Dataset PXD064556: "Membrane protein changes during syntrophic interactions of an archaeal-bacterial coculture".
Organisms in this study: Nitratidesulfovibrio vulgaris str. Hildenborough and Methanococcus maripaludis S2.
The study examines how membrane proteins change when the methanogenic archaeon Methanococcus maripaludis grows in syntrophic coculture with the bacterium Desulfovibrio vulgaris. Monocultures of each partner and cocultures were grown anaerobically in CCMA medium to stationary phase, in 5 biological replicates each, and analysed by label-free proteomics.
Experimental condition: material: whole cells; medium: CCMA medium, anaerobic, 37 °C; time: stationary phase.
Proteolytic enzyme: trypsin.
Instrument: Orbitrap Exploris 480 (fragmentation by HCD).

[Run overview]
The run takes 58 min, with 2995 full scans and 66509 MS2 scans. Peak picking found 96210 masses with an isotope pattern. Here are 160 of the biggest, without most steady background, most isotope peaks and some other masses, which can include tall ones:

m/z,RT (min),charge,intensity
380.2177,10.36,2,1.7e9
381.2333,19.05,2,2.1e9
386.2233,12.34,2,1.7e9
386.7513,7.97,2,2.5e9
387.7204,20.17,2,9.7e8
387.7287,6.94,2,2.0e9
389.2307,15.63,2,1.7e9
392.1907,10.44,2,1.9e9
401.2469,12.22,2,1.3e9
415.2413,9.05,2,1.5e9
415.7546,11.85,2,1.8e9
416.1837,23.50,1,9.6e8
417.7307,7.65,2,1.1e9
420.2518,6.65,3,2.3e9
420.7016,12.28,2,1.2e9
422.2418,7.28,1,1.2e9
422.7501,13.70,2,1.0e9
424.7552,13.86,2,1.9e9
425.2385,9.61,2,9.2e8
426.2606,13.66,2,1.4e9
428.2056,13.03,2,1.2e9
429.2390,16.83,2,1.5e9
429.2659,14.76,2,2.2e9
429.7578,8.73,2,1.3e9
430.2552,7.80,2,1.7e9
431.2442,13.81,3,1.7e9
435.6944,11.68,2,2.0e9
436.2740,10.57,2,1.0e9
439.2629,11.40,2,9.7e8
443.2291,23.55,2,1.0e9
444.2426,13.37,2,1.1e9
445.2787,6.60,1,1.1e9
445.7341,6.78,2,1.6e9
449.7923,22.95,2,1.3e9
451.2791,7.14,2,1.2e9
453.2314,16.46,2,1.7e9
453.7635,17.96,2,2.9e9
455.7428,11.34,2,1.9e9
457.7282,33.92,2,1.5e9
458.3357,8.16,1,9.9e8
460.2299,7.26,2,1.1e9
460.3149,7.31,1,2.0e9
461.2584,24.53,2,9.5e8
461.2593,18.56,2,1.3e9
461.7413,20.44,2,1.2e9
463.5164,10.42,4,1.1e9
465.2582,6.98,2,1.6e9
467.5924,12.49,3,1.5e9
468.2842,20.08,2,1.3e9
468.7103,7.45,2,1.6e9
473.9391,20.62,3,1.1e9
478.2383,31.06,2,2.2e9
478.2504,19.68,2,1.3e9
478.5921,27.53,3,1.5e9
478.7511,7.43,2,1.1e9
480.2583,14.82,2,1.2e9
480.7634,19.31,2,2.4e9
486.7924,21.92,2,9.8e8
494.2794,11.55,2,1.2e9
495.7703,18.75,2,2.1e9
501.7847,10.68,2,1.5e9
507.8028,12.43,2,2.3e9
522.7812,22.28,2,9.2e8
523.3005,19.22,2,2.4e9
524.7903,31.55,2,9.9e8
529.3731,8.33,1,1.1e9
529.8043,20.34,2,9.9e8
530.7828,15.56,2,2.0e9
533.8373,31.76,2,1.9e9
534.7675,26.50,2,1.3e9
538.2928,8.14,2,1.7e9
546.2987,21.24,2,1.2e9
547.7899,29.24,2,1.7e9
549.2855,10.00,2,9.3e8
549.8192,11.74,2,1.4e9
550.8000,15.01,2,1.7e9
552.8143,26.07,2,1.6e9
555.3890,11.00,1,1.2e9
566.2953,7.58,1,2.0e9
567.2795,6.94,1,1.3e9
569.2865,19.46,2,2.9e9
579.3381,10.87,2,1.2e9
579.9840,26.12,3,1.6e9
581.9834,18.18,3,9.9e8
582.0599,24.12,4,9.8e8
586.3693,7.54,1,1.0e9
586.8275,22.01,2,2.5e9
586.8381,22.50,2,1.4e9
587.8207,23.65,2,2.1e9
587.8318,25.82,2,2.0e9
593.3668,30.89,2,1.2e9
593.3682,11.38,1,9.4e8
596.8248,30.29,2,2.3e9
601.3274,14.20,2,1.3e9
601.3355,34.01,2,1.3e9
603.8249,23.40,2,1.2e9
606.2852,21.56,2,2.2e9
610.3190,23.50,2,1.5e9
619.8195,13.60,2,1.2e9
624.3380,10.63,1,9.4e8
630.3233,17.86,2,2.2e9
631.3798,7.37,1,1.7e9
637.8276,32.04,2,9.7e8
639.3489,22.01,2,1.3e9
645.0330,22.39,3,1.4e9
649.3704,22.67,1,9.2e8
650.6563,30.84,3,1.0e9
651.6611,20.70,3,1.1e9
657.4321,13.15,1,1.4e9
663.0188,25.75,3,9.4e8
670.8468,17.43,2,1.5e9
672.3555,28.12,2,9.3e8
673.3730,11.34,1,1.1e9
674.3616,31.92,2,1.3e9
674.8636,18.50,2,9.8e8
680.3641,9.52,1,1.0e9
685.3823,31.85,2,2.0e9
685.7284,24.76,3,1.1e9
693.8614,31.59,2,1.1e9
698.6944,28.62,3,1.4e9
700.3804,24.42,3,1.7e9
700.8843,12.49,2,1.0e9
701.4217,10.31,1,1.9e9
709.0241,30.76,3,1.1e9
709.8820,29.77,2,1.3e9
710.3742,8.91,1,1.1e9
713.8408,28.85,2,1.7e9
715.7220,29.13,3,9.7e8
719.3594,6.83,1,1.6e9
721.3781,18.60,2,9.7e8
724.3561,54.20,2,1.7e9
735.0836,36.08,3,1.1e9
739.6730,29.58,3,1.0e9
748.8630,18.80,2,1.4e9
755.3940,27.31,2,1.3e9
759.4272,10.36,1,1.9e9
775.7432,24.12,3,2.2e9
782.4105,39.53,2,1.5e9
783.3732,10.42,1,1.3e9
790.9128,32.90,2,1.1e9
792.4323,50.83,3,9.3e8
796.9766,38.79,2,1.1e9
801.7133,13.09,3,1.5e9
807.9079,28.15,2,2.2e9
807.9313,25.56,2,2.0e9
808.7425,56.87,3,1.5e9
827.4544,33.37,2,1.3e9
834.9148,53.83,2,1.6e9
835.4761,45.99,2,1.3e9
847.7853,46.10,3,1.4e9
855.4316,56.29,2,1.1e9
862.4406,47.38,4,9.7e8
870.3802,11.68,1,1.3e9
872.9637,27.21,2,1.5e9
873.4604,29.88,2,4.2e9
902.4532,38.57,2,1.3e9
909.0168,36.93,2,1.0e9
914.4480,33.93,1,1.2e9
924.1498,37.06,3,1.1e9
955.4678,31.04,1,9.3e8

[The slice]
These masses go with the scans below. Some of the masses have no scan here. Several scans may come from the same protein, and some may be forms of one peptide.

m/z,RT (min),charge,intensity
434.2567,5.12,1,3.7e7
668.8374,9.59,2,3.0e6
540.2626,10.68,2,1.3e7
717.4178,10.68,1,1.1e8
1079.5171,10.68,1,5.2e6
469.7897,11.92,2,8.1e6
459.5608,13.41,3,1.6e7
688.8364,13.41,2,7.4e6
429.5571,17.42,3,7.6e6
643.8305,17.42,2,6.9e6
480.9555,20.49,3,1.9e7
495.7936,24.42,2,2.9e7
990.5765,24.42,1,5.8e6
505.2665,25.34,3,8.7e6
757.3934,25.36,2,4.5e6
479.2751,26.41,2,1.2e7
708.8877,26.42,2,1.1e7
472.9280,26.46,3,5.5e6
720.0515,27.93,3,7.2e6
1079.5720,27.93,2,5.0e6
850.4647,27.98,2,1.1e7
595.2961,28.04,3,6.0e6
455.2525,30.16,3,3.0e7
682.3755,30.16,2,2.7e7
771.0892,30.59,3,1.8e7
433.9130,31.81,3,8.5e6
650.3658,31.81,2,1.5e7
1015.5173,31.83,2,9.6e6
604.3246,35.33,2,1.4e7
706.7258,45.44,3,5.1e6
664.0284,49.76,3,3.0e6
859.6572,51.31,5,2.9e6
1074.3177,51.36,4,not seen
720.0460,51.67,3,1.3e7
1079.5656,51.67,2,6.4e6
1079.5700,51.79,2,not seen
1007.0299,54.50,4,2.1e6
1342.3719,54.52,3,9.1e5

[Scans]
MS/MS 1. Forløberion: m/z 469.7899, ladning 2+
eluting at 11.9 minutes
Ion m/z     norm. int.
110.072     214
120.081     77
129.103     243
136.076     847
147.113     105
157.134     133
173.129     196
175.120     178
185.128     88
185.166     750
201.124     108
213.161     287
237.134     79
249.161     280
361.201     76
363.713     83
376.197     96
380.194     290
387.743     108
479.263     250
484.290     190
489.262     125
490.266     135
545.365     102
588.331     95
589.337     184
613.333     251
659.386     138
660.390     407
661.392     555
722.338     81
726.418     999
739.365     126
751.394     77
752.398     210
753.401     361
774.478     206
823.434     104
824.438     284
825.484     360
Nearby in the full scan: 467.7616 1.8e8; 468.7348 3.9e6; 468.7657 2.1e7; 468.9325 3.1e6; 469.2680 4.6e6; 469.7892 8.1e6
Leading candidate: IVIEHVTK (confident, 99%)
From: Uncharacterized protein (MMP0432, Q6M040, Methanococcus maripaludis)
Marked peaks: 110.072 imm(H), 129.103 y1-H2O, 147.113 y1, 185.166 a2, 213.161 b2, 363.713 y6 2+, 380.194 internal-IEH, 479.263 internal-VIEH, 484.290 y4, 613.333 y5, 726.418 y6, 825.484 y7

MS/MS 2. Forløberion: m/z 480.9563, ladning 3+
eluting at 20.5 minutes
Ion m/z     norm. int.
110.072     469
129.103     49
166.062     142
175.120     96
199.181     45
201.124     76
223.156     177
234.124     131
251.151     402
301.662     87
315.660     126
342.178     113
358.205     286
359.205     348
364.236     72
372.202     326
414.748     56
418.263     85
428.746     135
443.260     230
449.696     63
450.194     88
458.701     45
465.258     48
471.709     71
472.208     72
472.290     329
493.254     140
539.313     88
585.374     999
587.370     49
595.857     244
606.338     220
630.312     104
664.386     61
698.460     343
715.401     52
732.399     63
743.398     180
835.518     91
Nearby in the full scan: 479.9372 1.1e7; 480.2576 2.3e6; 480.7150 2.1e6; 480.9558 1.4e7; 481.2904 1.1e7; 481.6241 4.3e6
Leading candidate: LHINQHIIIPSR (confident, 99%)
From: Damage-control phosphatase ARMT1-like metal-binding domain-containing protein (DVU_1887, Q72AV3, Nitratidesulfovibrio vulgaris)
Marked peaks: 110.072 imm(H), 175.120 y1, 223.156 a2, 251.151 b2, 342.178 y3-NH3, 359.205 y3, 364.236 b3, 372.202 b6 2+, 418.263 y7 2+, 428.746 b7 2+, 443.260 y11 3+, 472.290 y4, 493.254 internal-HINQ, 539.313 y9 2+, 585.374 y5, 595.857 y10 2+, 606.338 b5, 664.386 y11 2+, 698.460 y6, 715.401 a6, 743.398 b6, 835.518 y7

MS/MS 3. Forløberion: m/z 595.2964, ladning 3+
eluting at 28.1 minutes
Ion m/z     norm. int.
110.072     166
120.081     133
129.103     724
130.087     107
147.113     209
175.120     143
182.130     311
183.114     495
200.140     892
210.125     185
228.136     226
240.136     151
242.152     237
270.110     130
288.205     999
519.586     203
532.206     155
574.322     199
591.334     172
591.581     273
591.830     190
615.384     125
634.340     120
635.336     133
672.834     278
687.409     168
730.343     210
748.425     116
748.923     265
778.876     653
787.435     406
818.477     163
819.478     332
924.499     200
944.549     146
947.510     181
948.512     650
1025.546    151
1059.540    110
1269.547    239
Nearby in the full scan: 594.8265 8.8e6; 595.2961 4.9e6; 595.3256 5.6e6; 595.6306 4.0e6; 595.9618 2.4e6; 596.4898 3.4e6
Leading candidate: QVPDGFDTHGDIVDLR (confident, 99%)
From: Damage-control phosphatase ARMT1-like metal-binding domain-containing protein (DVU_1887, Q72AV3, Nitratidesulfovibrio vulgaris)
Marked peaks: 110.072 imm(H), 120.081 imm(F), 175.120 y1, 200.140 a2, 210.125 b2-H2O, 228.136 b2, 270.110 internal-PDG, 288.205 y2, 519.586 y14 3+, 532.206 internal-PDGFD, 615.384 y5, 672.834 y12 2+, 730.343 y13 2+, 778.876 y14 2+, 787.435 y7, 924.499 y8, 1025.546 y9

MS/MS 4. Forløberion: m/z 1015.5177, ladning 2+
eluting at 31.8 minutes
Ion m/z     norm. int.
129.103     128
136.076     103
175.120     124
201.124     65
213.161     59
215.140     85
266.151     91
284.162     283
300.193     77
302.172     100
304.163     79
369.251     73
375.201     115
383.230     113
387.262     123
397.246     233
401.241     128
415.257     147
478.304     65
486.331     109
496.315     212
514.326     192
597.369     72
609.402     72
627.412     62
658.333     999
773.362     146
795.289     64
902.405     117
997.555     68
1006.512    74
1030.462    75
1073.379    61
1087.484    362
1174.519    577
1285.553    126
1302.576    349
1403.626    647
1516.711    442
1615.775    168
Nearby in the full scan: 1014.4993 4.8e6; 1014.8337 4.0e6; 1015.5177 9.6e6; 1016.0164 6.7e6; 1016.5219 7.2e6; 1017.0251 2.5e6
Leading candidate: LTSIVLTQSGQEDPWAER (confident, 99%)
From: Damage-control phosphatase ARMT1-like metal-binding domain-containing protein (DVU_1887, Q72AV3, Nitratidesulfovibrio vulgaris)
Marked peaks: 175.120 y1, 201.124 internal-SI, 213.161 internal-IV, 215.140 b2, 284.162 b3-H2O, 300.193 internal-SIV, 302.172 b3, 304.163 y2, 375.201 y3, 387.262 a4, 397.246 b4-H2O, 401.241 internal-TSIV, 415.257 b4, 486.331 a5, 496.315 b5-H2O, 514.326 b5, 609.402 b6-H2O, 627.412 b6, 658.333 y5, 773.362 y6, 902.405 y7, 1006.512 precursor-H2O 2+, 1030.462 y8, 1087.484 y9, 1174.519 y10, 1285.553 y11-NH3, 1302.576 y11, 1403.626 y12, 1516.711 y13, 1615.775 y14

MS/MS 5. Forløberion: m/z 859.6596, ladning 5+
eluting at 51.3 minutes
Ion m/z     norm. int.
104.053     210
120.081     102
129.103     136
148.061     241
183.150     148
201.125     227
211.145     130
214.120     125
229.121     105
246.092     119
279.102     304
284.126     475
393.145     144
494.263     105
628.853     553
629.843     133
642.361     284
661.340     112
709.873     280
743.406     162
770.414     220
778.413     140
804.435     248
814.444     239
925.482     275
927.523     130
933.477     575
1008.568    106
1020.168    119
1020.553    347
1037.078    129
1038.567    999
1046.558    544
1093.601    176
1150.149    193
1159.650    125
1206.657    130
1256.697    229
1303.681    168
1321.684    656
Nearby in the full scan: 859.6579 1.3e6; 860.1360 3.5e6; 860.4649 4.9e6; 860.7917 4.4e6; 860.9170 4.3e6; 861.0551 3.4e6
Leading candidate: LRKDPYLDAWVYNLMTENNIEHLLNPTLIATPEQLR (possible, 60%)
From: Damage-control phosphatase ARMT1-like metal-binding domain-containing protein (DVU_1887, Q72AV3, Nitratidesulfovibrio vulgaris), if the peptide is right
Marked peaks: 104.053 imm(M), 629.843 b10 2+, 642.361 y5, 743.406 y6, 814.444 y7, 925.482 y24 3+, 927.523 y8, 1093.601 y19 2+, 1321.684 y23-H2O 2+
Probably mixed in: EVALDLHFIPADPLLEKLGINME/3 at m/z 859.80, with 148.061 y1, 229.121 b2, 279.102 y2, 393.145 y3, 778.413 b7, 804.435 y7, 933.477 y8, 1038.567 b9, 1046.558 y9, 1206.657 b11, 1256.697 y11

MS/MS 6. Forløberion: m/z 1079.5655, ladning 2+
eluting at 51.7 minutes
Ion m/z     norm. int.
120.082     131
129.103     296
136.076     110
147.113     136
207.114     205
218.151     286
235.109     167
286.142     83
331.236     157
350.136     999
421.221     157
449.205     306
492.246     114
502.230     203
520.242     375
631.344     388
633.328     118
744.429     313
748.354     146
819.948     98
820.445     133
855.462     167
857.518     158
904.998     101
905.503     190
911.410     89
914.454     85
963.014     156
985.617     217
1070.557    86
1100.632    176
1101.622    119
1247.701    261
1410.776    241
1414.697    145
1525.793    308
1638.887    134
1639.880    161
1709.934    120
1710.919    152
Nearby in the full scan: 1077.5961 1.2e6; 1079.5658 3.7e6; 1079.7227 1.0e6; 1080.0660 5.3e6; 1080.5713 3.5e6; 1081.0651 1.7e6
Leading candidate: SFDVALDYFDKILGNEIAK (confident, 99%)
From: Uncharacterized protein (MMP0432, Q6M040, Methanococcus maripaludis)
Marked peaks: 120.082 imm(F), 129.103 y1-H2O, 136.076 imm(Y), 147.113 y1, 207.114 a2, 218.151 y2, 235.109 b2, 286.142 internal-DVA, 331.236 y3, 350.136 b3, 449.205 b4, 492.246 a5, 502.230 b5-H2O, 520.242 b5, 631.344 y6, 633.328 b6, 744.429 y7, 748.354 b7, 819.948 y14 2+, 820.445 y14 2+ iso1, 855.462 y15 2+, 857.518 y8, 904.998 y16 2+, 905.503 y16 2+ iso1, 914.454 b16 2+, 985.617 y9, 1070.557 precursor-H2O 2+, 1100.632 y10, 1247.701 y11, 1410.776 y12, 1414.697 b12, 1525.793 y13, 1638.887 y14, 1639.880 y14 iso1

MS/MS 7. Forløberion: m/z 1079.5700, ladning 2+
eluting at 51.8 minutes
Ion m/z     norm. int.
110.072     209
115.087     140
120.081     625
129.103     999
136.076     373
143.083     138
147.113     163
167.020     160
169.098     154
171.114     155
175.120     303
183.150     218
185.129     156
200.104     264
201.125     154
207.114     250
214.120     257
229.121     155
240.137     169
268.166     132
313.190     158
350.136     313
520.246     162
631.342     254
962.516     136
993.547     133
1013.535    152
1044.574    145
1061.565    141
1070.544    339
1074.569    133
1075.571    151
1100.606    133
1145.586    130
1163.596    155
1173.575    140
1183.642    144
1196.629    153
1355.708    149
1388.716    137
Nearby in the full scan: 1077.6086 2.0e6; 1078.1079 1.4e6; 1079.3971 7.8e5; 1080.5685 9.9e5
Same precursor as scan 6 and at about the same time. The peaks in common include that scan's b3, b5, y1 and y6.
Leading candidate: SFDVALDYFDKILGNEIAK (probable, 90%)
From: Uncharacterized protein (MMP0432, Q6M040, Methanococcus maripaludis)
Marked peaks: 120.081 imm(F), 129.103 y1-H2O, 136.076 imm(Y), 147.113 y1, 201.125 y2-NH3, 207.114 a2, 350.136 b3, 520.246 b5, 631.342 y6, 962.516 y17 2+, 1070.544 precursor-H2O 2+

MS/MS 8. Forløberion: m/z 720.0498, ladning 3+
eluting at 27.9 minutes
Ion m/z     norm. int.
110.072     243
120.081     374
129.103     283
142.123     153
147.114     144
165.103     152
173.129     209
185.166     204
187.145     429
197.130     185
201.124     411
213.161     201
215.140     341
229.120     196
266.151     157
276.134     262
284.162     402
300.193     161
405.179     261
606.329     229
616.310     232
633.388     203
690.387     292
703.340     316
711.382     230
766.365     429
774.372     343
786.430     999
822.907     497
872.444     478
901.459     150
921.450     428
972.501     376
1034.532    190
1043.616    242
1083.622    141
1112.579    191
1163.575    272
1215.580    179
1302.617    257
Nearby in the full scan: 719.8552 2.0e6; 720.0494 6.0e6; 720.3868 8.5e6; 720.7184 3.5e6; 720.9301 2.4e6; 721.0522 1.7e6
Compared with scan 4, this peptide measures about 128.11 Da heavier. Shared peaks include that scan's b2. Shifted by that mass: scan 4's y5 to 786.430 (y6 here), y6 to 901.459 (y7 here), y9 to 1215.580 (y10 here), y10 to 1302.617 (y11 here).
Leading candidate: LTSIVLTQSGQEDPWAERK (confident, 99%)
From: Damage-control phosphatase ARMT1-like metal-binding domain-containing protein (DVU_1887, Q72AV3, Nitratidesulfovibrio vulgaris)
Marked peaks: 129.103 y1-H2O, 147.114 y1, 173.129 internal-SI-CO, 185.166 internal-IV-CO, 187.145 a2, 197.130 b2-H2O, 201.124 internal-SI, 213.161 internal-IV, 215.140 b2, 284.162 b3-H2O, 300.193 internal-SIV, 766.365 y13 2+, 786.430 y6, 822.907 y14 2+, 872.444 y15 2+, 901.459 y7, 972.501 y17 2+, 1215.580 y10, 1302.617 y11

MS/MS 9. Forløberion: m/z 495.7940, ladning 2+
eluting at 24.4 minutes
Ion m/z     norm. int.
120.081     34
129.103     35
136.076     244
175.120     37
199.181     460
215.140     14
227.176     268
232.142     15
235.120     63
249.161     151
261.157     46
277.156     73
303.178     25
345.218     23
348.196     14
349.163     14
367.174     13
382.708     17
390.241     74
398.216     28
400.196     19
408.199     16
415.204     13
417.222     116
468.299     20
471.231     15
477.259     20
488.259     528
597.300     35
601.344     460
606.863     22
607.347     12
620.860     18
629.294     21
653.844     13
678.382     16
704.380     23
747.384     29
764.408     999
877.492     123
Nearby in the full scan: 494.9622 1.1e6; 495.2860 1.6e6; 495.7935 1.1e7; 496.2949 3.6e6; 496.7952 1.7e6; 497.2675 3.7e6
Leading candidate: LLYLANAGR (confident, 99%)
From: Damage-control phosphatase ARMT1-like metal-binding domain-containing protein (DVU_1887, Q72AV3, Nitratidesulfovibrio vulgaris)
Marked peaks: 136.076 imm(Y), 175.120 y1, 199.181 a2, 227.176 b2, 232.142 y2, 249.161 internal-LY-CO, 277.156 internal-LY, 303.178 y3, 348.196 internal-YLA, 382.708 y7 2+, 390.241 b3, 400.196 y4-NH3, 417.222 y4, 471.231 y5-NH3, 488.259 y5, 601.344 y6, 747.384 y7-NH3, 764.408 y7, 877.492 y8

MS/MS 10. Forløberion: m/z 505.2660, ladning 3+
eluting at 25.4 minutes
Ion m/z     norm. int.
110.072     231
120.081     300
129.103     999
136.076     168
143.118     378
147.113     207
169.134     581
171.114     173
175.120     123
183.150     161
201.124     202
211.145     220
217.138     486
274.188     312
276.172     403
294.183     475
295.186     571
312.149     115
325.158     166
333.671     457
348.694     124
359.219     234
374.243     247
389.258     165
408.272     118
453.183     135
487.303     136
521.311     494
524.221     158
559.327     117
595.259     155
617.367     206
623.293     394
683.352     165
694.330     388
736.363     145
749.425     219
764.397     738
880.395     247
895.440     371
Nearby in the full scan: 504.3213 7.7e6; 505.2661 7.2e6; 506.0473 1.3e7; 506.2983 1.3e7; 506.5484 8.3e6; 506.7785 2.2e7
Leading candidate: AVSHNNAADLFKIN (confident, 99%)
From: Uncharacterized protein (MMP0432, Q6M040, Methanococcus maripaludis)
Marked peaks: 110.072 imm(H), 120.081 imm(F), 143.118 a2, 171.114 b2, 312.149 b6 2+, 374.243 y3, 389.258 internal-LFK, 521.311 y4, 617.367 y5-NH3, 623.293 b6, 694.330 b7, 749.425 y6, 880.395 b9

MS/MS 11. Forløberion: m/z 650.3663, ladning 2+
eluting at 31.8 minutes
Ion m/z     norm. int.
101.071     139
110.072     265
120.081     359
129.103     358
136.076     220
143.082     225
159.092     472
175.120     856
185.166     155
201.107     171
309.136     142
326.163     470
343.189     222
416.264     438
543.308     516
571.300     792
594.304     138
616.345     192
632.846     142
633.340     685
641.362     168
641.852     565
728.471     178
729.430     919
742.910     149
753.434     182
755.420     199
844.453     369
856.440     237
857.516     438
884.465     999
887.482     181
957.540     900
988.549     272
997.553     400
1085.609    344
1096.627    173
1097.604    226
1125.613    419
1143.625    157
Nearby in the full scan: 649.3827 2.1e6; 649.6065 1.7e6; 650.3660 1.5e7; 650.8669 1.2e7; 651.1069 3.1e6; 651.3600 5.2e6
Leading candidate: WRLDLAELQR (confident, 99%)
From: Damage-control phosphatase ARMT1-like metal-binding domain-containing protein (DVU_1887, Q72AV3, Nitratidesulfovibrio vulgaris)
Marked peaks: 101.071 imm(Q), 159.092 imm(W), 175.120 y1, 326.163 b2-NH3, 343.189 b2, 416.264 y3, 543.308 a4, 571.300 b4, 616.345 y5, 641.362 precursor-H2O 2+, 641.852 precursor-NH3 2+, 729.430 y6, 755.420 b6, 844.453 y7, 884.465 b7, 957.540 y8, 997.553 b8, 1125.613 b9

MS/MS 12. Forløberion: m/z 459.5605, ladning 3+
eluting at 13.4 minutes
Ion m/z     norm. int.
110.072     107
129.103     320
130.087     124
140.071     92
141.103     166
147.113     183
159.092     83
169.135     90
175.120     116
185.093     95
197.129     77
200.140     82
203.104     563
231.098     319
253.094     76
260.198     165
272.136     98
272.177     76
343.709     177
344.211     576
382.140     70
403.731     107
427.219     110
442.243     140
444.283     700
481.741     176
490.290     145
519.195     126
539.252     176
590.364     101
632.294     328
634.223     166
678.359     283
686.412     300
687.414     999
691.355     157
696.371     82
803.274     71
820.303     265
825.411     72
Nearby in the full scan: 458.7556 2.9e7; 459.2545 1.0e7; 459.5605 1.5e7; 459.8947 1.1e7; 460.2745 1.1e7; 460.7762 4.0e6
Leading candidate: IWDHEHDPSLK (confident, 99%)
From: Damage-control phosphatase ARMT1-like metal-binding domain-containing protein (DVU_1887, Q72AV3, Nitratidesulfovibrio vulgaris)
Marked peaks: 110.072 imm(H), 129.103 y1-H2O, 130.087 y1-NH3, 147.113 y1, 159.092 imm(W), 260.198 y2, 272.177 a2, 382.140 internal-DHE, 444.283 y4, 481.741 y8 2+, 519.195 internal-DHEH, 539.252 y9 2+, 632.294 y10 2+, 678.359 y6-H2O, 696.371 y6, 825.411 y7

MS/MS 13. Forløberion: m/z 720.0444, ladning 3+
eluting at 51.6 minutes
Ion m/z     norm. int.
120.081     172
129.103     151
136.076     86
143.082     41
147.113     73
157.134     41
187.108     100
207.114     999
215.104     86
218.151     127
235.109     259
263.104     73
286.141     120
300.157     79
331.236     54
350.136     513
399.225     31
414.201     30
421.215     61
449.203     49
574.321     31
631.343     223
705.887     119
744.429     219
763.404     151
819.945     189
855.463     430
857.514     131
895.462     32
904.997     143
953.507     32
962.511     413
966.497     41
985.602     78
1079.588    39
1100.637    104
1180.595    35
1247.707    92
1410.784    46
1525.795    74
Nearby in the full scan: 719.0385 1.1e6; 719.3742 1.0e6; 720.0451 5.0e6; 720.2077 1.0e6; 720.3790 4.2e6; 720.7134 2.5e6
Same neutral mass as scan 6, at another charge and at about the same time. The peaks in common include that scan's y8, y9, y10, y11, y13, y14 2+, y15 2+ and y16 2+.
Leading candidate: SFDVALDYFDKILGNEIAK (confident, 99%)
From: Uncharacterized protein (MMP0432, Q6M040, Methanococcus maripaludis)
Marked peaks: 120.081 imm(F), 129.103 y1-H2O, 136.076 imm(Y), 147.113 y1, 187.108 internal-DV-CO, 207.114 a2, 215.104 internal-DV, 218.151 y2, 235.109 b2, 263.104 internal-FD, 286.141 internal-DVA, 300.157 internal-ALD, 331.236 y3, 350.136 b3, 399.225 internal-DVAL, 414.201 internal-LGNE, 449.203 b4, 574.321 y5, 631.343 y6, 705.887 y12 2+, 744.429 y7, 763.404 y13 2+, 819.945 y14 2+, 855.463 y15 2+, 857.514 y8, 904.997 y16 2+, 953.507 y17-H2O 2+, 962.511 y17 2+, 985.602 y9, 1100.637 y10, 1247.707 y11, 1525.795 y13

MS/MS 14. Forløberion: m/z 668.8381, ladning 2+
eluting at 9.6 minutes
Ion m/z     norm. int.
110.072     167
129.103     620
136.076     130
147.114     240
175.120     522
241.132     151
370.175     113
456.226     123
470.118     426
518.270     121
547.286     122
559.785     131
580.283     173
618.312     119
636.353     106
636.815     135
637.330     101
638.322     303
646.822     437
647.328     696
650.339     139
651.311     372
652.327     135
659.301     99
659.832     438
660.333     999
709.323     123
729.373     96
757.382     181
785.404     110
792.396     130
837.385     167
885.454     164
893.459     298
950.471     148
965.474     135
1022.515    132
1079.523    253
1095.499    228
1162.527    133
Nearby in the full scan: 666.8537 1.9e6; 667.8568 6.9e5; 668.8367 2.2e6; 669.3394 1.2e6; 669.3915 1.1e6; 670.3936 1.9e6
Leading candidate: TRELQEQYNR (confident, 99%)
From: Damage-control phosphatase ARMT1-like metal-binding domain-containing protein (DVU_1887, Q72AV3, Nitratidesulfovibrio vulgaris)
Marked peaks: 136.076 imm(Y), 175.120 y1, 241.132 b2-NH3, 370.175 b3-NH3, 580.283 y4, 618.312 y9 2+, 659.832 precursor-H2O 2+, 660.333 precursor-NH3 2+, 709.323 y5, 757.382 b6, 837.385 y6, 885.454 b7, 950.471 y7, 1079.523 y8, 1162.527 b9

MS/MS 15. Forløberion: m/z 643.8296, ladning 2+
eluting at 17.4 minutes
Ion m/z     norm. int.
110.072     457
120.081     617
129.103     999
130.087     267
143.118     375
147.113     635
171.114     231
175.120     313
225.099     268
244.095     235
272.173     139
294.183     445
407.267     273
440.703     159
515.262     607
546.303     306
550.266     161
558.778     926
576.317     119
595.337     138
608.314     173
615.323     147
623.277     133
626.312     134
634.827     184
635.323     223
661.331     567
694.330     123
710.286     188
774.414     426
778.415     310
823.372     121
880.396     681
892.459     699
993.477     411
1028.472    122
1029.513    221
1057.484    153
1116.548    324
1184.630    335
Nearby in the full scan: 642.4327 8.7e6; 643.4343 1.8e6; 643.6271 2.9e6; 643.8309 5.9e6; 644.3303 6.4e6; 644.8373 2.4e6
Compared with scan 10, the neutral mass is about 227.13 Da lighter. Shared peaks include that scan's b2, b7 and b9. Shifted by that mass: that scan's y3 to 147.113 (y1 here), y4 to 294.183 (y2 here).
Leading candidate: AVSHNNAADLFK (confident, 99%)
From: Uncharacterized protein (MMP0432, Q6M040, Methanococcus maripaludis)
Marked peaks: 110.072 imm(H), 120.081 imm(F), 129.103 y1-H2O, 130.087 y1-NH3, 143.118 a2, 147.113 y1, 171.114 b2, 225.099 internal-SH, 294.183 y2, 407.267 y3, 440.703 b9 2+, 515.262 y9 2+, 550.266 y10-NH3 2+, 558.778 y10 2+, 608.314 y11 2+, 634.827 precursor-H2O 2+, 635.323 precursor-NH3 2+, 694.330 b7, 778.415 y7, 880.396 b9, 892.459 y8, 993.477 b10, 1029.513 y9, 1116.548 y10

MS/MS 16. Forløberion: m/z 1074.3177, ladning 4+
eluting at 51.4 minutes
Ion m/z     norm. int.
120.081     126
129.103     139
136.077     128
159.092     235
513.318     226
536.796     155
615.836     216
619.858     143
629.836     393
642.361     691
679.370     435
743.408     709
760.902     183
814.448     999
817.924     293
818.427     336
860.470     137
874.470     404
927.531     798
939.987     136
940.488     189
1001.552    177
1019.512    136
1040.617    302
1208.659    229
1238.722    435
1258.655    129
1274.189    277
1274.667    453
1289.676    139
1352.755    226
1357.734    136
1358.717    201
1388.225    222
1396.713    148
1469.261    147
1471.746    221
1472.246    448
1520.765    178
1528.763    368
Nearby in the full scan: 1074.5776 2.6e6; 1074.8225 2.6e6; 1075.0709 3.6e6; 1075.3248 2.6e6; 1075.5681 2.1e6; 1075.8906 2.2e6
Leading candidate: LRKDPYLDAWVYNLMTENNIEHLLNPTLIATPEQLR (probable, 90%)
From: Damage-control phosphatase ARMT1-like metal-binding domain-containing protein (DVU_1887, Q72AV3, Nitratidesulfovibrio vulgaris)
Marked peaks: 136.077 imm(Y), 159.092 imm(W), 513.318 b4, 536.796 b9 2+, 619.858 y11 2+, 629.836 b10 2+, 642.361 y5, 679.370 b11 2+, 743.408 y6, 760.902 b12 2+, 814.448 y7, 817.924 b13 2+, 818.427 b13 2+ iso1, 874.470 b14 2+, 927.531 y8, 939.987 b15 2+, 940.488 b15 2+ iso1, 1001.552 b8, 1019.512 b25 3+, 1040.617 y9, 1208.659 y21 2+, 1238.722 y11, 1258.655 b10, 1274.189 y22 2+, 1352.755 y12, 1357.734 b11, 1469.261 y25 2+, 1471.746 b24 2+, 1472.246 b24 2+ iso1, 1528.763 b25 2+

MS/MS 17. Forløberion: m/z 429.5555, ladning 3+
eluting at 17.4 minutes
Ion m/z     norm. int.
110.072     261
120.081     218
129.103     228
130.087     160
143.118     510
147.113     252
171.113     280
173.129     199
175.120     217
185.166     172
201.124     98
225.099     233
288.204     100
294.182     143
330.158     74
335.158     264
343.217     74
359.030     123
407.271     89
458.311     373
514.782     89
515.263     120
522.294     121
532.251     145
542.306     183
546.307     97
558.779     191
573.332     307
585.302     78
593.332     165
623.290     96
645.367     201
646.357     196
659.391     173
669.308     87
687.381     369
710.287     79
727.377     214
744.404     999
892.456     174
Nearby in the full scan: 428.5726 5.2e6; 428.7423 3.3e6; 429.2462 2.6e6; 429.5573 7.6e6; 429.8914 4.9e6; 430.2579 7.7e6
Same neutral mass as scan 15, in a different charge state and at about the same time. Recurring here: scan 15's b2, y1, y2, y3, y8, y9 2+ and y10 2+.
Leading candidate: AVSHNNAADLFK (confident, 99%)
From: Uncharacterized protein (MMP0432, Q6M040, Methanococcus maripaludis)
Marked peaks: 110.072 imm(H), 120.081 imm(F), 129.103 y1-H2O, 130.087 y1-NH3, 143.118 a2, 147.113 y1, 171.113 b2, 294.182 y2, 407.271 y3, 515.263 y9 2+, 522.294 y4, 558.779 y10 2+, 593.332 y5, 623.290 b6, 646.357 y6-H2O, 892.456 y8

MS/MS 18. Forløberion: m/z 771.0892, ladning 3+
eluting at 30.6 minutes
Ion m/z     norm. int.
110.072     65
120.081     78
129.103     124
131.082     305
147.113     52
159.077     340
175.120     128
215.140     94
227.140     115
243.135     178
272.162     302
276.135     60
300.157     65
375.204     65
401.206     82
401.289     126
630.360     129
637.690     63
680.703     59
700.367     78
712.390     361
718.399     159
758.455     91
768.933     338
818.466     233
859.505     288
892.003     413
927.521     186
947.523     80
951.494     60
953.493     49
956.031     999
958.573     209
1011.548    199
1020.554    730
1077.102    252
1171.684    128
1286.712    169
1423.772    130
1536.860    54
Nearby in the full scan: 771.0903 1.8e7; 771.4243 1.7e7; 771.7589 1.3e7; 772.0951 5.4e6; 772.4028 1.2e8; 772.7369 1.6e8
Leading candidate: SALEGAFVLHDNVVTKNDLLR (confident, 99%)
From: Damage-control phosphatase ARMT1-like metal-binding domain-containing protein (DVU_1887, Q72AV3, Nitratidesulfovibrio vulgaris)
Marked peaks: 110.072 imm(H), 120.081 imm(F), 131.082 a2, 159.077 b2, 175.120 y1, 215.140 internal-LE-CO, 243.135 internal-LE, 272.162 b3, 276.135 internal-GAF, 300.157 internal-LEG, 375.204 internal-GAFV, 401.206 b4, 401.289 y3, 630.360 y5, 680.703 y18 3+, 712.390 y12 2+, 718.399 y19 3+, 758.455 y6, 768.933 y13 2+, 818.466 y14 2+, 859.505 y7, 892.003 y15 2+, 927.521 y16 2+, 947.523 y17-NH3 2+, 956.031 y17 2+, 958.573 y8, 1011.548 y18-H2O 2+, 1020.554 y18 2+, 1077.102 y19 2+, 1171.684 y10, 1286.712 y11, 1423.772 y12, 1536.860 y13

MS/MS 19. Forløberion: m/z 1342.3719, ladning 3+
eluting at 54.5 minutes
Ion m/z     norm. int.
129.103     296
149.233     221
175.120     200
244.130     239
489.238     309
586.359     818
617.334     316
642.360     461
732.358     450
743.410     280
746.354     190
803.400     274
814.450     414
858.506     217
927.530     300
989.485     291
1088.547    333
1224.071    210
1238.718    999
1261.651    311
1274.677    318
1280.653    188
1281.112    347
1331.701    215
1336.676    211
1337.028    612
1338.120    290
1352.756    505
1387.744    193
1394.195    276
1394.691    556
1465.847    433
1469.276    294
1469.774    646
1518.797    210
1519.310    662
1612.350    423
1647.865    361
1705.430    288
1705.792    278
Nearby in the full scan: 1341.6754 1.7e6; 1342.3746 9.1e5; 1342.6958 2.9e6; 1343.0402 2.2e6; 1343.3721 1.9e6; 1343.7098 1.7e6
Relative to scan 16, the neutral mass is about 269.15 Da lighter. The peaks in common include scan 16's y5, y6, y7, y8, y11, y12 and y25 2+. Shifted by that mass, divided by the ion's charge: scan 16's b10 to 989.485 (b8 here), b25 2+ to 1394.195 (b23 2+ here).
Leading candidate: KDPYLDAWVYNLMTENNIEHLLNPTLIATPEQLR (probable, 90%)
From: Damage-control phosphatase ARMT1-like metal-binding domain-containing protein (DVU_1887, Q72AV3, Nitratidesulfovibrio vulgaris)
Marked peaks: 175.120 y1, 244.130 b2, 489.238 internal-DPYL, 617.334 b5, 642.360 y5, 732.358 b6, 743.410 y6, 746.354 internal-PYLDAW, 803.400 b7, 814.450 y7, 858.506 y15 2+, 927.530 y8, 989.485 b8, 1088.547 b9, 1224.071 b20 2+, 1238.718 y11, 1336.676 precursor-NH3 3+, 1352.756 y12, 1387.744 y24 2+, 1394.195 b23 2+, 1394.691 b23 2+ iso1, 1465.847 y13, 1469.276 y25 2+, 1469.774 y25 2+ iso1, 1518.797 y26 2+, 1519.310 y26 2+ iso1

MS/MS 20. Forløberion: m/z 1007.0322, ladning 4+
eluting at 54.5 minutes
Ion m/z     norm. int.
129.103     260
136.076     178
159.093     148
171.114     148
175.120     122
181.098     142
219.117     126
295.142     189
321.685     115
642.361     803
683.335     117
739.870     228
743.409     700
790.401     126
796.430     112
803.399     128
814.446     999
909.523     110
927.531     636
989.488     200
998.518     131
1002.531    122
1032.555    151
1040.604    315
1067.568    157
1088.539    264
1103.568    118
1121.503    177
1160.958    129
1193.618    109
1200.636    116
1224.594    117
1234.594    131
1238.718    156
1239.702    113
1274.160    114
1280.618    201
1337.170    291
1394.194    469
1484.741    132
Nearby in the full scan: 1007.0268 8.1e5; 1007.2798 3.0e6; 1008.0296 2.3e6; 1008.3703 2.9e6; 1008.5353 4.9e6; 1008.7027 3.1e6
The same neutral mass as scan 19, at another charge and at about the same time. Shared peaks include that scan's b9, b23 2+, y1, y5, y6, y7, y8 and y11.
Leading candidate: KDPYLDAWVYNLMTENNIEHLLNPTLIATPEQLR (probable, 90%)
From: Damage-control phosphatase ARMT1-like metal-binding domain-containing protein (DVU_1887, Q72AV3, Nitratidesulfovibrio vulgaris)
Marked peaks: 136.076 imm(Y), 159.093 imm(W), 175.120 y1, 321.685 y5 2+, 642.361 y5, 683.335 b11 2+, 739.870 b12 2+, 743.409 y6, 796.430 y7-H2O, 803.399 b7, 814.446 y7, 909.523 y8-H2O, 927.531 y8, 989.488 b8, 1002.531 precursor-H2O 4+, 1040.604 y9, 1088.539 b9, 1234.594 b10-NH3, 1238.718 y11, 1274.160 y22 2+, 1280.618 b21 2+, 1337.170 b22 2+, 1394.194 b23 2+, 1484.741 b25-NH3 2+

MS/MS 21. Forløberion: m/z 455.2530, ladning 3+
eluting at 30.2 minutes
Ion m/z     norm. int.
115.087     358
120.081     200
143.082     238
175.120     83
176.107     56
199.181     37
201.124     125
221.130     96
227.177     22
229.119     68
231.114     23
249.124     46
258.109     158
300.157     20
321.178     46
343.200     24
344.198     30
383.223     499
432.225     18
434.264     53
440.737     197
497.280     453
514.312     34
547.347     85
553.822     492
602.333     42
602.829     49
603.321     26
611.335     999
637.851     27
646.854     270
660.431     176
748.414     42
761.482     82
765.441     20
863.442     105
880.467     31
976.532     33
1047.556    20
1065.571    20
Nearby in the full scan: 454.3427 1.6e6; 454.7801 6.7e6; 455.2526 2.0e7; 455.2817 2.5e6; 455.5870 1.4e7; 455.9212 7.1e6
Leading candidate: AADLLDSFTVRR (confident, 99%)
From: Damage-control phosphatase ARMT1-like metal-binding domain-containing protein (DVU_1887, Q72AV3, Nitratidesulfovibrio vulgaris)
Marked peaks: 115.087 a2, 120.081 imm(F), 143.082 b2, 175.120 y1, 199.181 internal-LL-CO, 201.124 internal-TV, 221.130 internal-FT-CO, 227.177 internal-LL, 229.119 internal-DL, 231.114 internal-FT-H2O, 249.124 internal-FT, 258.109 b3, 300.157 internal-ADL, 383.223 y6 2+, 432.225 y7-NH3 2+, 440.737 y7 2+, 497.280 y8 2+, 514.312 y4-NH3, 553.822 y9 2+, 602.333 y10-H2O 2+, 611.335 y10 2+, 637.851 y11-H2O 2+, 646.854 y11 2+, 748.414 y6-NH3, 765.441 y6, 863.442 y7-NH3, 880.467 y7, 976.532 y8-NH3

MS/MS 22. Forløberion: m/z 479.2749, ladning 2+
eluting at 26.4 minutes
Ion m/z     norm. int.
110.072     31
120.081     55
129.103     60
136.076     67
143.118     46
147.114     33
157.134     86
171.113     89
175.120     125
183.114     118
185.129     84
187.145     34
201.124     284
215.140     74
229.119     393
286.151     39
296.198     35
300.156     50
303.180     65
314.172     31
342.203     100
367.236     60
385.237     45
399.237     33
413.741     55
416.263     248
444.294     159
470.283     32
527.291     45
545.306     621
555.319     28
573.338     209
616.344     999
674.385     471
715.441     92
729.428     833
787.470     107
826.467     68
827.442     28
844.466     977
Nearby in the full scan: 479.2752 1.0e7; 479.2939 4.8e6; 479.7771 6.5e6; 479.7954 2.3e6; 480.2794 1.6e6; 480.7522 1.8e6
Relative to scan 11, the neutral mass is about 342.18 Da lighter. Shared peaks include that scan's y1, y3, y5 and y6. Moved by the same mass: scan 11's b4 to 229.119 (b2 here).
Leading candidate: LDLAELQR (confident, 99%)
From: Damage-control phosphatase ARMT1-like metal-binding domain-containing protein (DVU_1887, Q72AV3, Nitratidesulfovibrio vulgaris)
Marked peaks: 157.134 internal-LA-CO, 175.120 y1, 185.129 internal-LA, 201.124 a2, 229.119 b2, 286.151 y2-NH3, 300.156 internal-DLA, 303.180 y2, 314.172 internal-LAE, 342.203 b3, 399.237 y3-NH3, 416.263 y3, 527.291 y4-H2O, 545.306 y4, 616.344 y5, 729.428 y6

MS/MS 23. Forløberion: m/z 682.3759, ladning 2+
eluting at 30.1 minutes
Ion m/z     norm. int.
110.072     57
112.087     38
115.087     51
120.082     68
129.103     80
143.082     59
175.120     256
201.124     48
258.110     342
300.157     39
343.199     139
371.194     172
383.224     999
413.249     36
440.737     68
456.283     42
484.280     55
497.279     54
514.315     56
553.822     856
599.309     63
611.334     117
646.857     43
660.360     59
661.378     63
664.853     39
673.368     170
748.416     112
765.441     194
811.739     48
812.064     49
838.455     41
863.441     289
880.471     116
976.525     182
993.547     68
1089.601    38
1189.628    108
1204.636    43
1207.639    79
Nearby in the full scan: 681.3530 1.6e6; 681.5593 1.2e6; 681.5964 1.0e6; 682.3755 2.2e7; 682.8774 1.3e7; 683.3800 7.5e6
Same neutral mass as scan 21, at another charge and at about the same time. The peaks in common include scan 21's y6, y6 2+, y7, y7 2+, y8 2+, y9 2+, y10 2+ and y11 2+.
Leading candidate: AADLLDSFTVRR (confident, 99%)
From: Damage-control phosphatase ARMT1-like metal-binding domain-containing protein (DVU_1887, Q72AV3, Nitratidesulfovibrio vulgaris)
Marked peaks: 112.087 imm(R-NH3), 115.087 a2, 120.082 imm(F), 143.082 b2, 175.120 y1, 201.124 internal-TV, 258.110 b3, 300.157 internal-ADL, 343.199 a4, 371.194 b4, 383.224 y6 2+, 440.737 y7 2+, 456.283 a5, 484.280 b5, 497.279 y8 2+, 514.315 y4-NH3, 553.822 y9 2+, 599.309 b6, 611.334 y10 2+, 646.857 y11 2+, 661.378 y5-NH3, 673.368 precursor-H2O 2+, 748.416 y6-NH3, 765.441 y6, 863.441 y7-NH3, 880.471 y7, 976.525 y8-NH3, 993.547 y8, 1089.601 y9-NH3, 1189.628 b11, 1204.636 y10-NH3

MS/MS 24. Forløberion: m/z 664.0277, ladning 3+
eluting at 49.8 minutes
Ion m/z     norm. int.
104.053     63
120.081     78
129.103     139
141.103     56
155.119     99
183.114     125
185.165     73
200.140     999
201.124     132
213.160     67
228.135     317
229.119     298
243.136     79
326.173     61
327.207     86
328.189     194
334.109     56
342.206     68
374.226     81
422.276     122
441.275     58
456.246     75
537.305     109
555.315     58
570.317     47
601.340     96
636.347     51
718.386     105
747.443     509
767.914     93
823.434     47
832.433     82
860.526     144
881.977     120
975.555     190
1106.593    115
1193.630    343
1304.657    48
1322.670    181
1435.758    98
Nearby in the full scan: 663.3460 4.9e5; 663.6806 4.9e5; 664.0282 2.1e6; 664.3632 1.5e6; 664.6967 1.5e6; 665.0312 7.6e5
Leading candidate: NIVEVLESMDLPIDFKK (confident, 99%)
From: Uncharacterized protein (MMP0432, Q6M040, Methanococcus maripaludis)
Marked peaks: 104.053 imm(M), 120.081 imm(F), 129.103 y1-H2O, 185.165 internal-IV-CO, 200.140 a2, 201.124 internal-VE-CO, 213.160 internal-IV, 228.135 b2, 229.119 internal-VE, 243.136 internal-LE, 326.173 internal-DLP, 327.207 b3, 328.189 internal-VEV, 334.109 internal-SMD, 342.206 internal-IVE, 374.226 y6 2+, 422.276 y3, 441.275 internal-IVEV, 456.246 b4, 537.305 y4, 555.315 b5, 601.340 internal-PIDFK, 718.386 y12 2+, 747.443 y6, 767.914 y13 2+, 823.434 y14-H2O 2+, 832.433 y14 2+, 860.526 y7, 881.977 y15 2+, 975.555 y8, 1106.593 y9, 1193.630 y10, 1304.657 y11-H2O, 1322.670 y11, 1435.758 y12

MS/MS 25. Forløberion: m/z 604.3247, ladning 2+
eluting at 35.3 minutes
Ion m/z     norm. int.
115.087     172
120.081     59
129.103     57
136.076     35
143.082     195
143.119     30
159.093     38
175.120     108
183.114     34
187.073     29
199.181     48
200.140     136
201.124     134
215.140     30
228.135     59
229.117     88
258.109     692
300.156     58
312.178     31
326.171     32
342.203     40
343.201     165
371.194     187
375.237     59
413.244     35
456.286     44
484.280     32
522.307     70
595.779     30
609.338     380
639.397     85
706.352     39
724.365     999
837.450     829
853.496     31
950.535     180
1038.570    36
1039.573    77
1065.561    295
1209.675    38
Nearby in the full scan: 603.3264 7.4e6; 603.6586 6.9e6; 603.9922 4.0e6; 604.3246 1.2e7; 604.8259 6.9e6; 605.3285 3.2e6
Compared with scan 21, this peptide measures about 156.10 Da lighter. The peaks in common include scan 21's b2, b3 and y1. Shifted by that mass: that scan's y6 to 609.338 (y5 here), y7 to 724.365 (y6 here).
Leading candidate: AADLLDSFTVR (confident, 99%)
From: Damage-control phosphatase ARMT1-like metal-binding domain-containing protein (DVU_1887, Q72AV3, Nitratidesulfovibrio vulgaris)
Marked peaks: 115.087 a2, 120.081 imm(F), 143.082 b2, 175.120 y1, 183.114 internal-TV-H2O, 187.073 internal-AD, 201.124 internal-TV, 229.117 internal-DL, 258.109 b3, 300.156 internal-ADL, 342.203 internal-DLL, 343.201 a4, 371.194 b4, 375.237 y3, 413.244 internal-ADLL, 456.286 a5, 484.280 b5, 522.307 y4, 609.338 y5, 706.352 y6-H2O, 724.365 y6, 837.450 y7, 950.535 y8, 1065.561 y9

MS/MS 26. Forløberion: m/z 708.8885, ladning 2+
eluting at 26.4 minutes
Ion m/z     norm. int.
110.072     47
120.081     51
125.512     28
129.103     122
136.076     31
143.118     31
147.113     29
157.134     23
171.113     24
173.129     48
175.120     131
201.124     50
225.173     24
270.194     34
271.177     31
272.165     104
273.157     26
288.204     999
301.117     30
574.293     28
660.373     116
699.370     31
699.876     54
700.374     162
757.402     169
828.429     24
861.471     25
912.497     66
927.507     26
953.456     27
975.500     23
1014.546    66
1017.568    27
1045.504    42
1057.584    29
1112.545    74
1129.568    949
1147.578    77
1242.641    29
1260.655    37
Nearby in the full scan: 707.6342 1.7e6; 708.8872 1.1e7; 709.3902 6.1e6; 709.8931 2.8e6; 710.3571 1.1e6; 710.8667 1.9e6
Leading candidate: RLPQFDAVSDIR (confident, 99%)
From: Damage-control phosphatase ARMT1-like metal-binding domain-containing protein (DVU_1887, Q72AV3, Nitratidesulfovibrio vulgaris)
Marked peaks: 120.081 imm(F), 143.118 internal-AV-CO, 171.113 internal-AV, 175.120 y1, 270.194 b2, 271.177 y2-NH3, 288.204 y2, 574.293 y10 2+, 660.373 y6, 699.876 precursor-H2O 2+, 700.374 precursor-NH3 2+, 757.402 b6, 927.507 b8, 1014.546 b9, 1112.545 b10-NH3, 1129.568 b10, 1147.578 y10, 1242.641 b11, 1260.655 y11

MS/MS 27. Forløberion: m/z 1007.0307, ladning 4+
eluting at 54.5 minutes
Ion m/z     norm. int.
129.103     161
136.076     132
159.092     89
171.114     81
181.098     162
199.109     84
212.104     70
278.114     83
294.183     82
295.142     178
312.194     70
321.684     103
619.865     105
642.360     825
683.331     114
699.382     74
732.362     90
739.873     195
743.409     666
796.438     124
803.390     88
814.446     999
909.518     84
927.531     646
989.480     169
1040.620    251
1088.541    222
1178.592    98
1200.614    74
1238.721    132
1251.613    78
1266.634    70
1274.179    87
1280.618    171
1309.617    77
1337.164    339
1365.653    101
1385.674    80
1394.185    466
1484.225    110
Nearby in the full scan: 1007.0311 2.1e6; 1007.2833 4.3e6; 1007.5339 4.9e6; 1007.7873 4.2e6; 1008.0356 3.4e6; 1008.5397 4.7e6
The same neutral mass as scan 19, at another charge and at about the same time. The peaks in common include that scan's b8, b9, b23 2+, y5, y6, y7, y8 and y11.
Leading candidate: KDPYLDAWVYNLMTENNIEHLLNPTLIATPEQLR (probable, 90%)
From: Damage-control phosphatase ARMT1-like metal-binding domain-containing protein (DVU_1887, Q72AV3, Nitratidesulfovibrio vulgaris)
Marked peaks: 136.076 imm(Y), 159.092 imm(W), 171.114 internal-PT-CO, 181.098 internal-PT-H2O, 199.109 internal-PT, 212.104 internal-NP, 278.114 internal-YN, 294.183 internal-PTL-H2O, 312.194 internal-PTL, 321.684 y5 2+, 619.865 y11 2+, 642.360 y5, 683.331 b11 2+, 732.362 b6, 739.873 b12 2+, 743.409 y6, 796.438 y7-H2O, 803.390 b7, 814.446 y7, 909.518 y8-H2O, 927.531 y8, 989.480 b8, 1040.620 y9, 1088.541 b9, 1238.721 y11, 1251.613 b10, 1274.179 y22 2+, 1280.618 b21 2+, 1337.164 b22 2+, 1365.653 b11, 1385.674 b23-NH3 2+, 1394.185 b23 2+, 1484.225 b25-H2O 2+

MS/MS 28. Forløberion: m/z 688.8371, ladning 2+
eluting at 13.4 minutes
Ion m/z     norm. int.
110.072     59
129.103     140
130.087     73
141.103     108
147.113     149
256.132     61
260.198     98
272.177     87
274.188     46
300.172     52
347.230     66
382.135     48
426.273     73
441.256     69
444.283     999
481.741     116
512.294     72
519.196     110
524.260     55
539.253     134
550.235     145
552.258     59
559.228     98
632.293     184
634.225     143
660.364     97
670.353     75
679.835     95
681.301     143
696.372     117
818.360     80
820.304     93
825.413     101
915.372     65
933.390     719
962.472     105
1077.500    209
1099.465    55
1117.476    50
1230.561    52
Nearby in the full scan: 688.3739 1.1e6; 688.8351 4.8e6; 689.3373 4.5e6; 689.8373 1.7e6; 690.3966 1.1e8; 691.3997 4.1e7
The same neutral mass as scan 12, at another charge and at about the same time. The peaks in common include scan 12's y1, y2, y4, y6, y7, y8 2+, y9 2+ and y10 2+.
Leading candidate: IWDHEHDPSLK (confident, 99%)
From: Damage-control phosphatase ARMT1-like metal-binding domain-containing protein (DVU_1887, Q72AV3, Nitratidesulfovibrio vulgaris)
Marked peaks: 110.072 imm(H), 129.103 y1-H2O, 130.087 y1-NH3, 147.113 y1, 260.198 y2, 272.177 a2, 300.172 b2, 347.230 y3, 382.135 internal-DHE, 426.273 y4-H2O, 444.283 y4, 481.741 y8 2+, 519.196 internal-DHEH, 524.260 a4, 539.253 y9 2+, 550.235 b9-H2O 2+, 552.258 b4, 632.293 y10 2+, 679.835 precursor-H2O 2+, 681.301 b5, 696.372 y6, 818.360 b6, 825.413 y7, 915.372 b7-H2O, 933.390 b7, 962.472 y8, 1077.500 y9, 1099.465 b9-H2O, 1117.476 b9, 1230.561 b10

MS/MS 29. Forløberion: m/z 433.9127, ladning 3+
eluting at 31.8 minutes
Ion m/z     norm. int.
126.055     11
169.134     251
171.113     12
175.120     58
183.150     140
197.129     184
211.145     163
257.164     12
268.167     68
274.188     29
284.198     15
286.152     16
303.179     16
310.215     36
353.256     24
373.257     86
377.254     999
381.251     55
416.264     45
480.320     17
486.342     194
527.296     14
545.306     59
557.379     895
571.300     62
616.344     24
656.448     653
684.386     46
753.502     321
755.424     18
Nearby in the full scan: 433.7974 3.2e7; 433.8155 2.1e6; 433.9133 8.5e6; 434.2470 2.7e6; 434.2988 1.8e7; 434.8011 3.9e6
Same neutral mass as scan 11, at another charge and at about the same time. Shared peaks include that scan's b4, b6, y1, y3 and y5.
Leading candidate: WRLDLAELQR (probable, 90%)
From: Damage-control phosphatase ARMT1-like metal-binding domain-containing protein (DVU_1887, Q72AV3, Nitratidesulfovibrio vulgaris)
Marked peaks: 175.120 y1, 286.152 b4 2+, 303.179 y2, 416.264 y3, 527.296 y4-H2O, 545.306 y4, 571.300 b4, 616.344 y5, 684.386 b5, 755.424 b6

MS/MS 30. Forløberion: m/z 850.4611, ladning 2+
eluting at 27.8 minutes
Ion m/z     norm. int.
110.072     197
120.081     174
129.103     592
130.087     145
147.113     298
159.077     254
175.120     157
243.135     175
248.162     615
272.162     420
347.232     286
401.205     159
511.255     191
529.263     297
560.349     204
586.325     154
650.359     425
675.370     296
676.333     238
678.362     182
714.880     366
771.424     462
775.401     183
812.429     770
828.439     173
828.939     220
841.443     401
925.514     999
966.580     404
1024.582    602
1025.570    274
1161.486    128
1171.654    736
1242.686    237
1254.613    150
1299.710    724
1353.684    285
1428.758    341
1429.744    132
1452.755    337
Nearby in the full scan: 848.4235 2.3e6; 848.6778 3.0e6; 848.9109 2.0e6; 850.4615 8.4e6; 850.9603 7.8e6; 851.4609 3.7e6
Against scan 18, the neutral mass is about 611.34 Da lighter. Shared peaks include scan 18's b2, b3 and b4. Moved by the same mass: scan 18's y6 to 147.113 (y1 here), y7 to 248.162 (y2 here), y8 to 347.232 (y3 here), y11 to 675.370 (y6 here), y12 to 812.429 (y7 here).
Leading candidate: SALEGAFVLHDNVVTK (confident, 99%)
From: Damage-control phosphatase ARMT1-like metal-binding domain-containing protein (DVU_1887, Q72AV3, Nitratidesulfovibrio vulgaris)
Marked peaks: 110.072 imm(H), 120.081 imm(F), 129.103 y1-H2O, 130.087 y1-NH3, 147.113 y1, 159.077 b2, 243.135 internal-LE, 248.162 y2, 272.162 b3, 347.232 y3, 401.205 b4, 511.255 b6-H2O, 529.263 b6, 586.325 y10 2+, 650.359 y12 2+, 675.370 y6, 676.333 b7, 714.880 y13 2+, 771.424 y14 2+, 775.401 b8, 812.429 y7, 925.514 y8, 1024.582 y9, 1171.654 y10, 1242.686 y11, 1254.613 b12, 1299.710 y12, 1353.684 b13, 1428.758 y13, 1452.755 b14

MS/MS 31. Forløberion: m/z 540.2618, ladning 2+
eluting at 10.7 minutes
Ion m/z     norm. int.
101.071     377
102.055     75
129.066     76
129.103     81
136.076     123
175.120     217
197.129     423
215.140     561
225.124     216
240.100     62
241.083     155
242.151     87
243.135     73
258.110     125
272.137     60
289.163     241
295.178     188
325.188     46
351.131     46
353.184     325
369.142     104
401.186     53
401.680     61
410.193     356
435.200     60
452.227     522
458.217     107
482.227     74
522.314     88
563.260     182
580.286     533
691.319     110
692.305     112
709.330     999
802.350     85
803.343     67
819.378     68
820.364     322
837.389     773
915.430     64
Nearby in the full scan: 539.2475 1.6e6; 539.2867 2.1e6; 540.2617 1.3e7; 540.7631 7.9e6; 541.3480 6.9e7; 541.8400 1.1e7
Compared with scan 14, this peptide measures about 257.15 Da lighter. The peaks in common include that scan's y1, y4, y5 and y6.
Leading candidate: ELQEQYNR (confident, 99%)
From: Damage-control phosphatase ARMT1-like metal-binding domain-containing protein (DVU_1887, Q72AV3, Nitratidesulfovibrio vulgaris)
Marked peaks: 101.071 imm(Q), 102.055 a1, 136.076 imm(Y), 175.120 y1, 215.140 a2, 225.124 b2-H2O, 240.100 internal-QE-H2O, 242.151 internal-LQ, 243.135 b2, 258.110 internal-QE, 272.137 y2-NH3, 289.163 y2, 353.184 b3-H2O, 410.193 y6-H2O 2+, 435.200 y3-NH3, 452.227 y3, 482.227 b4-H2O, 563.260 y4-NH3, 580.286 y4, 691.319 y5-H2O, 692.305 y5-NH3, 709.330 y5, 819.378 y6-H2O, 820.364 y6-NH3, 837.389 y6

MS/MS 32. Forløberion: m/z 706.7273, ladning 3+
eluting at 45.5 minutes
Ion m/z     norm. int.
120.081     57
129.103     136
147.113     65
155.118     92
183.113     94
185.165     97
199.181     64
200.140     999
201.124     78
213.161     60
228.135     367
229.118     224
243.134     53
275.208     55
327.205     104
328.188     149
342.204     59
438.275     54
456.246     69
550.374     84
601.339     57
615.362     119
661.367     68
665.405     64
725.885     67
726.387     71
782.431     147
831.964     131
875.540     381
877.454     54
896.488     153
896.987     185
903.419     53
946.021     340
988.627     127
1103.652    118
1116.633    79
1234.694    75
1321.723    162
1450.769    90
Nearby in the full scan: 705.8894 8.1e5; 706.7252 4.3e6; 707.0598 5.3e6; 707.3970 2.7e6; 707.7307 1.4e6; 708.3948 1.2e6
Against scan 24, this peptide measures about 128.10 Da heavier. Shared peaks include that scan's b2, b3 and b4. Shifted by that mass, divided by the ion's charge: that scan's y3 to 550.374 (y4 here), y4 to 665.405 (y5 here), y6 to 875.540 (y7 here), y6 2+ to 438.275 (y7 2+ here), y7 to 988.627 (y8 here).
Leading candidate: NIVEVLESMDLPIDFKKK (confident, 99%)
From: Uncharacterized protein (MMP0432, Q6M040, Methanococcus maripaludis)
Marked peaks: 120.081 imm(F), 129.103 y1-H2O, 147.113 y1, 185.165 internal-IV-CO, 200.140 a2, 201.124 internal-VE-CO, 213.161 internal-IV, 228.135 b2, 229.118 internal-VE, 243.134 internal-LE, 275.208 y2, 327.205 b3, 328.188 internal-VEV, 342.204 internal-IVE, 438.275 y7 2+, 456.246 b4, 550.374 y4, 601.339 internal-PIDFK, 661.367 y11 2+, 665.405 y5, 725.885 y12 2+, 726.387 y12 2+ iso1, 782.431 y13 2+, 831.964 y14 2+, 875.540 y7, 896.488 y15 2+, 896.987 y15 2+ iso1, 946.021 y16 2+, 988.627 y8, 1103.652 y9, 1234.694 y10, 1321.723 y11, 1450.769 y12

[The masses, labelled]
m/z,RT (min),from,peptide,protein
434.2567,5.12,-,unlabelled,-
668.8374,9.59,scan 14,TRELQEQYNR,Damage-control phosphatase ARMT1-like metal-binding domain-containing protein (Q72AV3)
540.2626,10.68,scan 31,ELQEQYNR,Damage-control phosphatase ARMT1-like metal-binding domain-containing protein (Q72AV3)
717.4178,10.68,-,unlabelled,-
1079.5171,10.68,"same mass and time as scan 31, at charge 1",ELQEQYNR,Damage-control phosphatase ARMT1-like metal-binding domain-containing protein (Q72AV3)
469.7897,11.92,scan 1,IVIEHVTK,Uncharacterized protein (Q6M040)
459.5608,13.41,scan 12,IWDHEHDPSLK,Damage-control phosphatase ARMT1-like metal-binding domain-containing protein (Q72AV3)
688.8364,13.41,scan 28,IWDHEHDPSLK,Damage-control phosphatase ARMT1-like metal-binding domain-containing protein (Q72AV3)
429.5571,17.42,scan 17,AVSHNNAADLFK,Uncharacterized protein (Q6M040)
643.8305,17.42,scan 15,AVSHNNAADLFK,Uncharacterized protein (Q6M040)
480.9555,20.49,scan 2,LHINQHIIIPSR,Damage-control phosphatase ARMT1-like metal-binding domain-containing protein (Q72AV3)
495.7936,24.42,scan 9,LLYLANAGR,Damage-control phosphatase ARMT1-like metal-binding domain-containing protein (Q72AV3)
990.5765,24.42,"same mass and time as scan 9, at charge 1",LLYLANAGR,Damage-control phosphatase ARMT1-like metal-binding domain-containing protein (Q72AV3)
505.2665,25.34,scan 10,AVSHNNAADLFKIN,Uncharacterized protein (Q6M040)
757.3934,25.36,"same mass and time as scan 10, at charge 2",AVSHNNAADLFKIN,Uncharacterized protein (Q6M040)
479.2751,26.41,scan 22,LDLAELQR,Damage-control phosphatase ARMT1-like metal-binding domain-containing protein (Q72AV3)
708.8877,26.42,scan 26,RLPQFDAVSDIR,Damage-control phosphatase ARMT1-like metal-binding domain-containing protein (Q72AV3)
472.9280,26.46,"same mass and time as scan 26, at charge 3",RLPQFDAVSDIR,Damage-control phosphatase ARMT1-like metal-binding domain-containing protein (Q72AV3)
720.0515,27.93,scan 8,LTSIVLTQSGQEDPWAERK,Damage-control phosphatase ARMT1-like metal-binding domain-containing protein (Q72AV3)
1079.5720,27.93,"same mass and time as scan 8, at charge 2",LTSIVLTQSGQEDPWAERK,Damage-control phosphatase ARMT1-like metal-binding domain-containing protein (Q72AV3)
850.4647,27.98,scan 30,SALEGAFVLHDNVVTK,Damage-control phosphatase ARMT1-like metal-binding domain-containing protein (Q72AV3)
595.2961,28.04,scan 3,QVPDGFDTHGDIVDLR,Damage-control phosphatase ARMT1-like metal-binding domain-containing protein (Q72AV3)
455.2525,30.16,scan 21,AADLLDSFTVRR,Damage-control phosphatase ARMT1-like metal-binding domain-containing protein (Q72AV3)
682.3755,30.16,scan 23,AADLLDSFTVRR,Damage-control phosphatase ARMT1-like metal-binding domain-containing protein (Q72AV3)
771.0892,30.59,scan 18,SALEGAFVLHDNVVTKNDLLR,Damage-control phosphatase ARMT1-like metal-binding domain-containing protein (Q72AV3)
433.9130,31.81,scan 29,WRLDLAELQR,Damage-control phosphatase ARMT1-like metal-binding domain-containing protein (Q72AV3)
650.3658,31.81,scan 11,WRLDLAELQR,Damage-control phosphatase ARMT1-like metal-binding domain-containing protein (Q72AV3)
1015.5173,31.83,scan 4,LTSIVLTQSGQEDPWAER,Damage-control phosphatase ARMT1-like metal-binding domain-containing protein (Q72AV3)
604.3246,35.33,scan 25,AADLLDSFTVR,Damage-control phosphatase ARMT1-like metal-binding domain-containing protein (Q72AV3)
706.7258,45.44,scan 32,NIVEVLESMDLPIDFKKK,Uncharacterized protein (Q6M040)
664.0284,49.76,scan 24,NIVEVLESMDLPIDFKK,Uncharacterized protein (Q6M040)
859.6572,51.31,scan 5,LRKDPYLDAWVYNLMTENNIEHLLNPTLIATPEQLR (uncertain),"Damage-control phosphatase ARMT1-like metal-binding domain-containing protein (Q72AV3), if the peptide is right"
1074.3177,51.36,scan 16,LRKDPYLDAWVYNLMTENNIEHLLNPTLIATPEQLR,Damage-control phosphatase ARMT1-like metal-binding domain-containing protein (Q72AV3)
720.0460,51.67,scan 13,SFDVALDYFDKILGNEIAK,Uncharacterized protein (Q6M040)
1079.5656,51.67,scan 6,SFDVALDYFDKILGNEIAK,Uncharacterized protein (Q6M040)
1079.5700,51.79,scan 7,SFDVALDYFDKILGNEIAK,Uncharacterized protein (Q6M040)
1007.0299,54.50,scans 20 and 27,KDPYLDAWVYNLMTENNIEHLLNPTLIATPEQLR,Damage-control phosphatase ARMT1-like metal-binding domain-containing protein (Q72AV3)
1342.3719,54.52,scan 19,KDPYLDAWVYNLMTENNIEHLLNPTLIATPEQLR,Damage-control phosphatase ARMT1-like metal-binding domain-containing protein (Q72AV3)

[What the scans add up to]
- Scans 1, 6, 7, 10, 13, 15, 17, 24 and 32: 6 peptides of Uncharacterized protein (MMP0432, Q6M040, Methanococcus maripaludis). These scans cover residues 38-56, 141-166 and 240-253 of its 253 residues.
- Scans 2, 3, 4, 8, 9, 11, 12, 14, 16, 18, 19, 20, 21, 22, 23, 25, 26, 27, 28, 29, 30 and 31: 17 peptides of Damage-control phosphatase ARMT1-like metal-binding domain-containing protein (DVU_1887, Q72AV3, Nitratidesulfovibrio vulgaris). These scans cover residues 3-50, 78-87, 119-130, 135-153, 160-171, 175-209 and 291-322 of its 580 residues. Scan 5 may belong here too.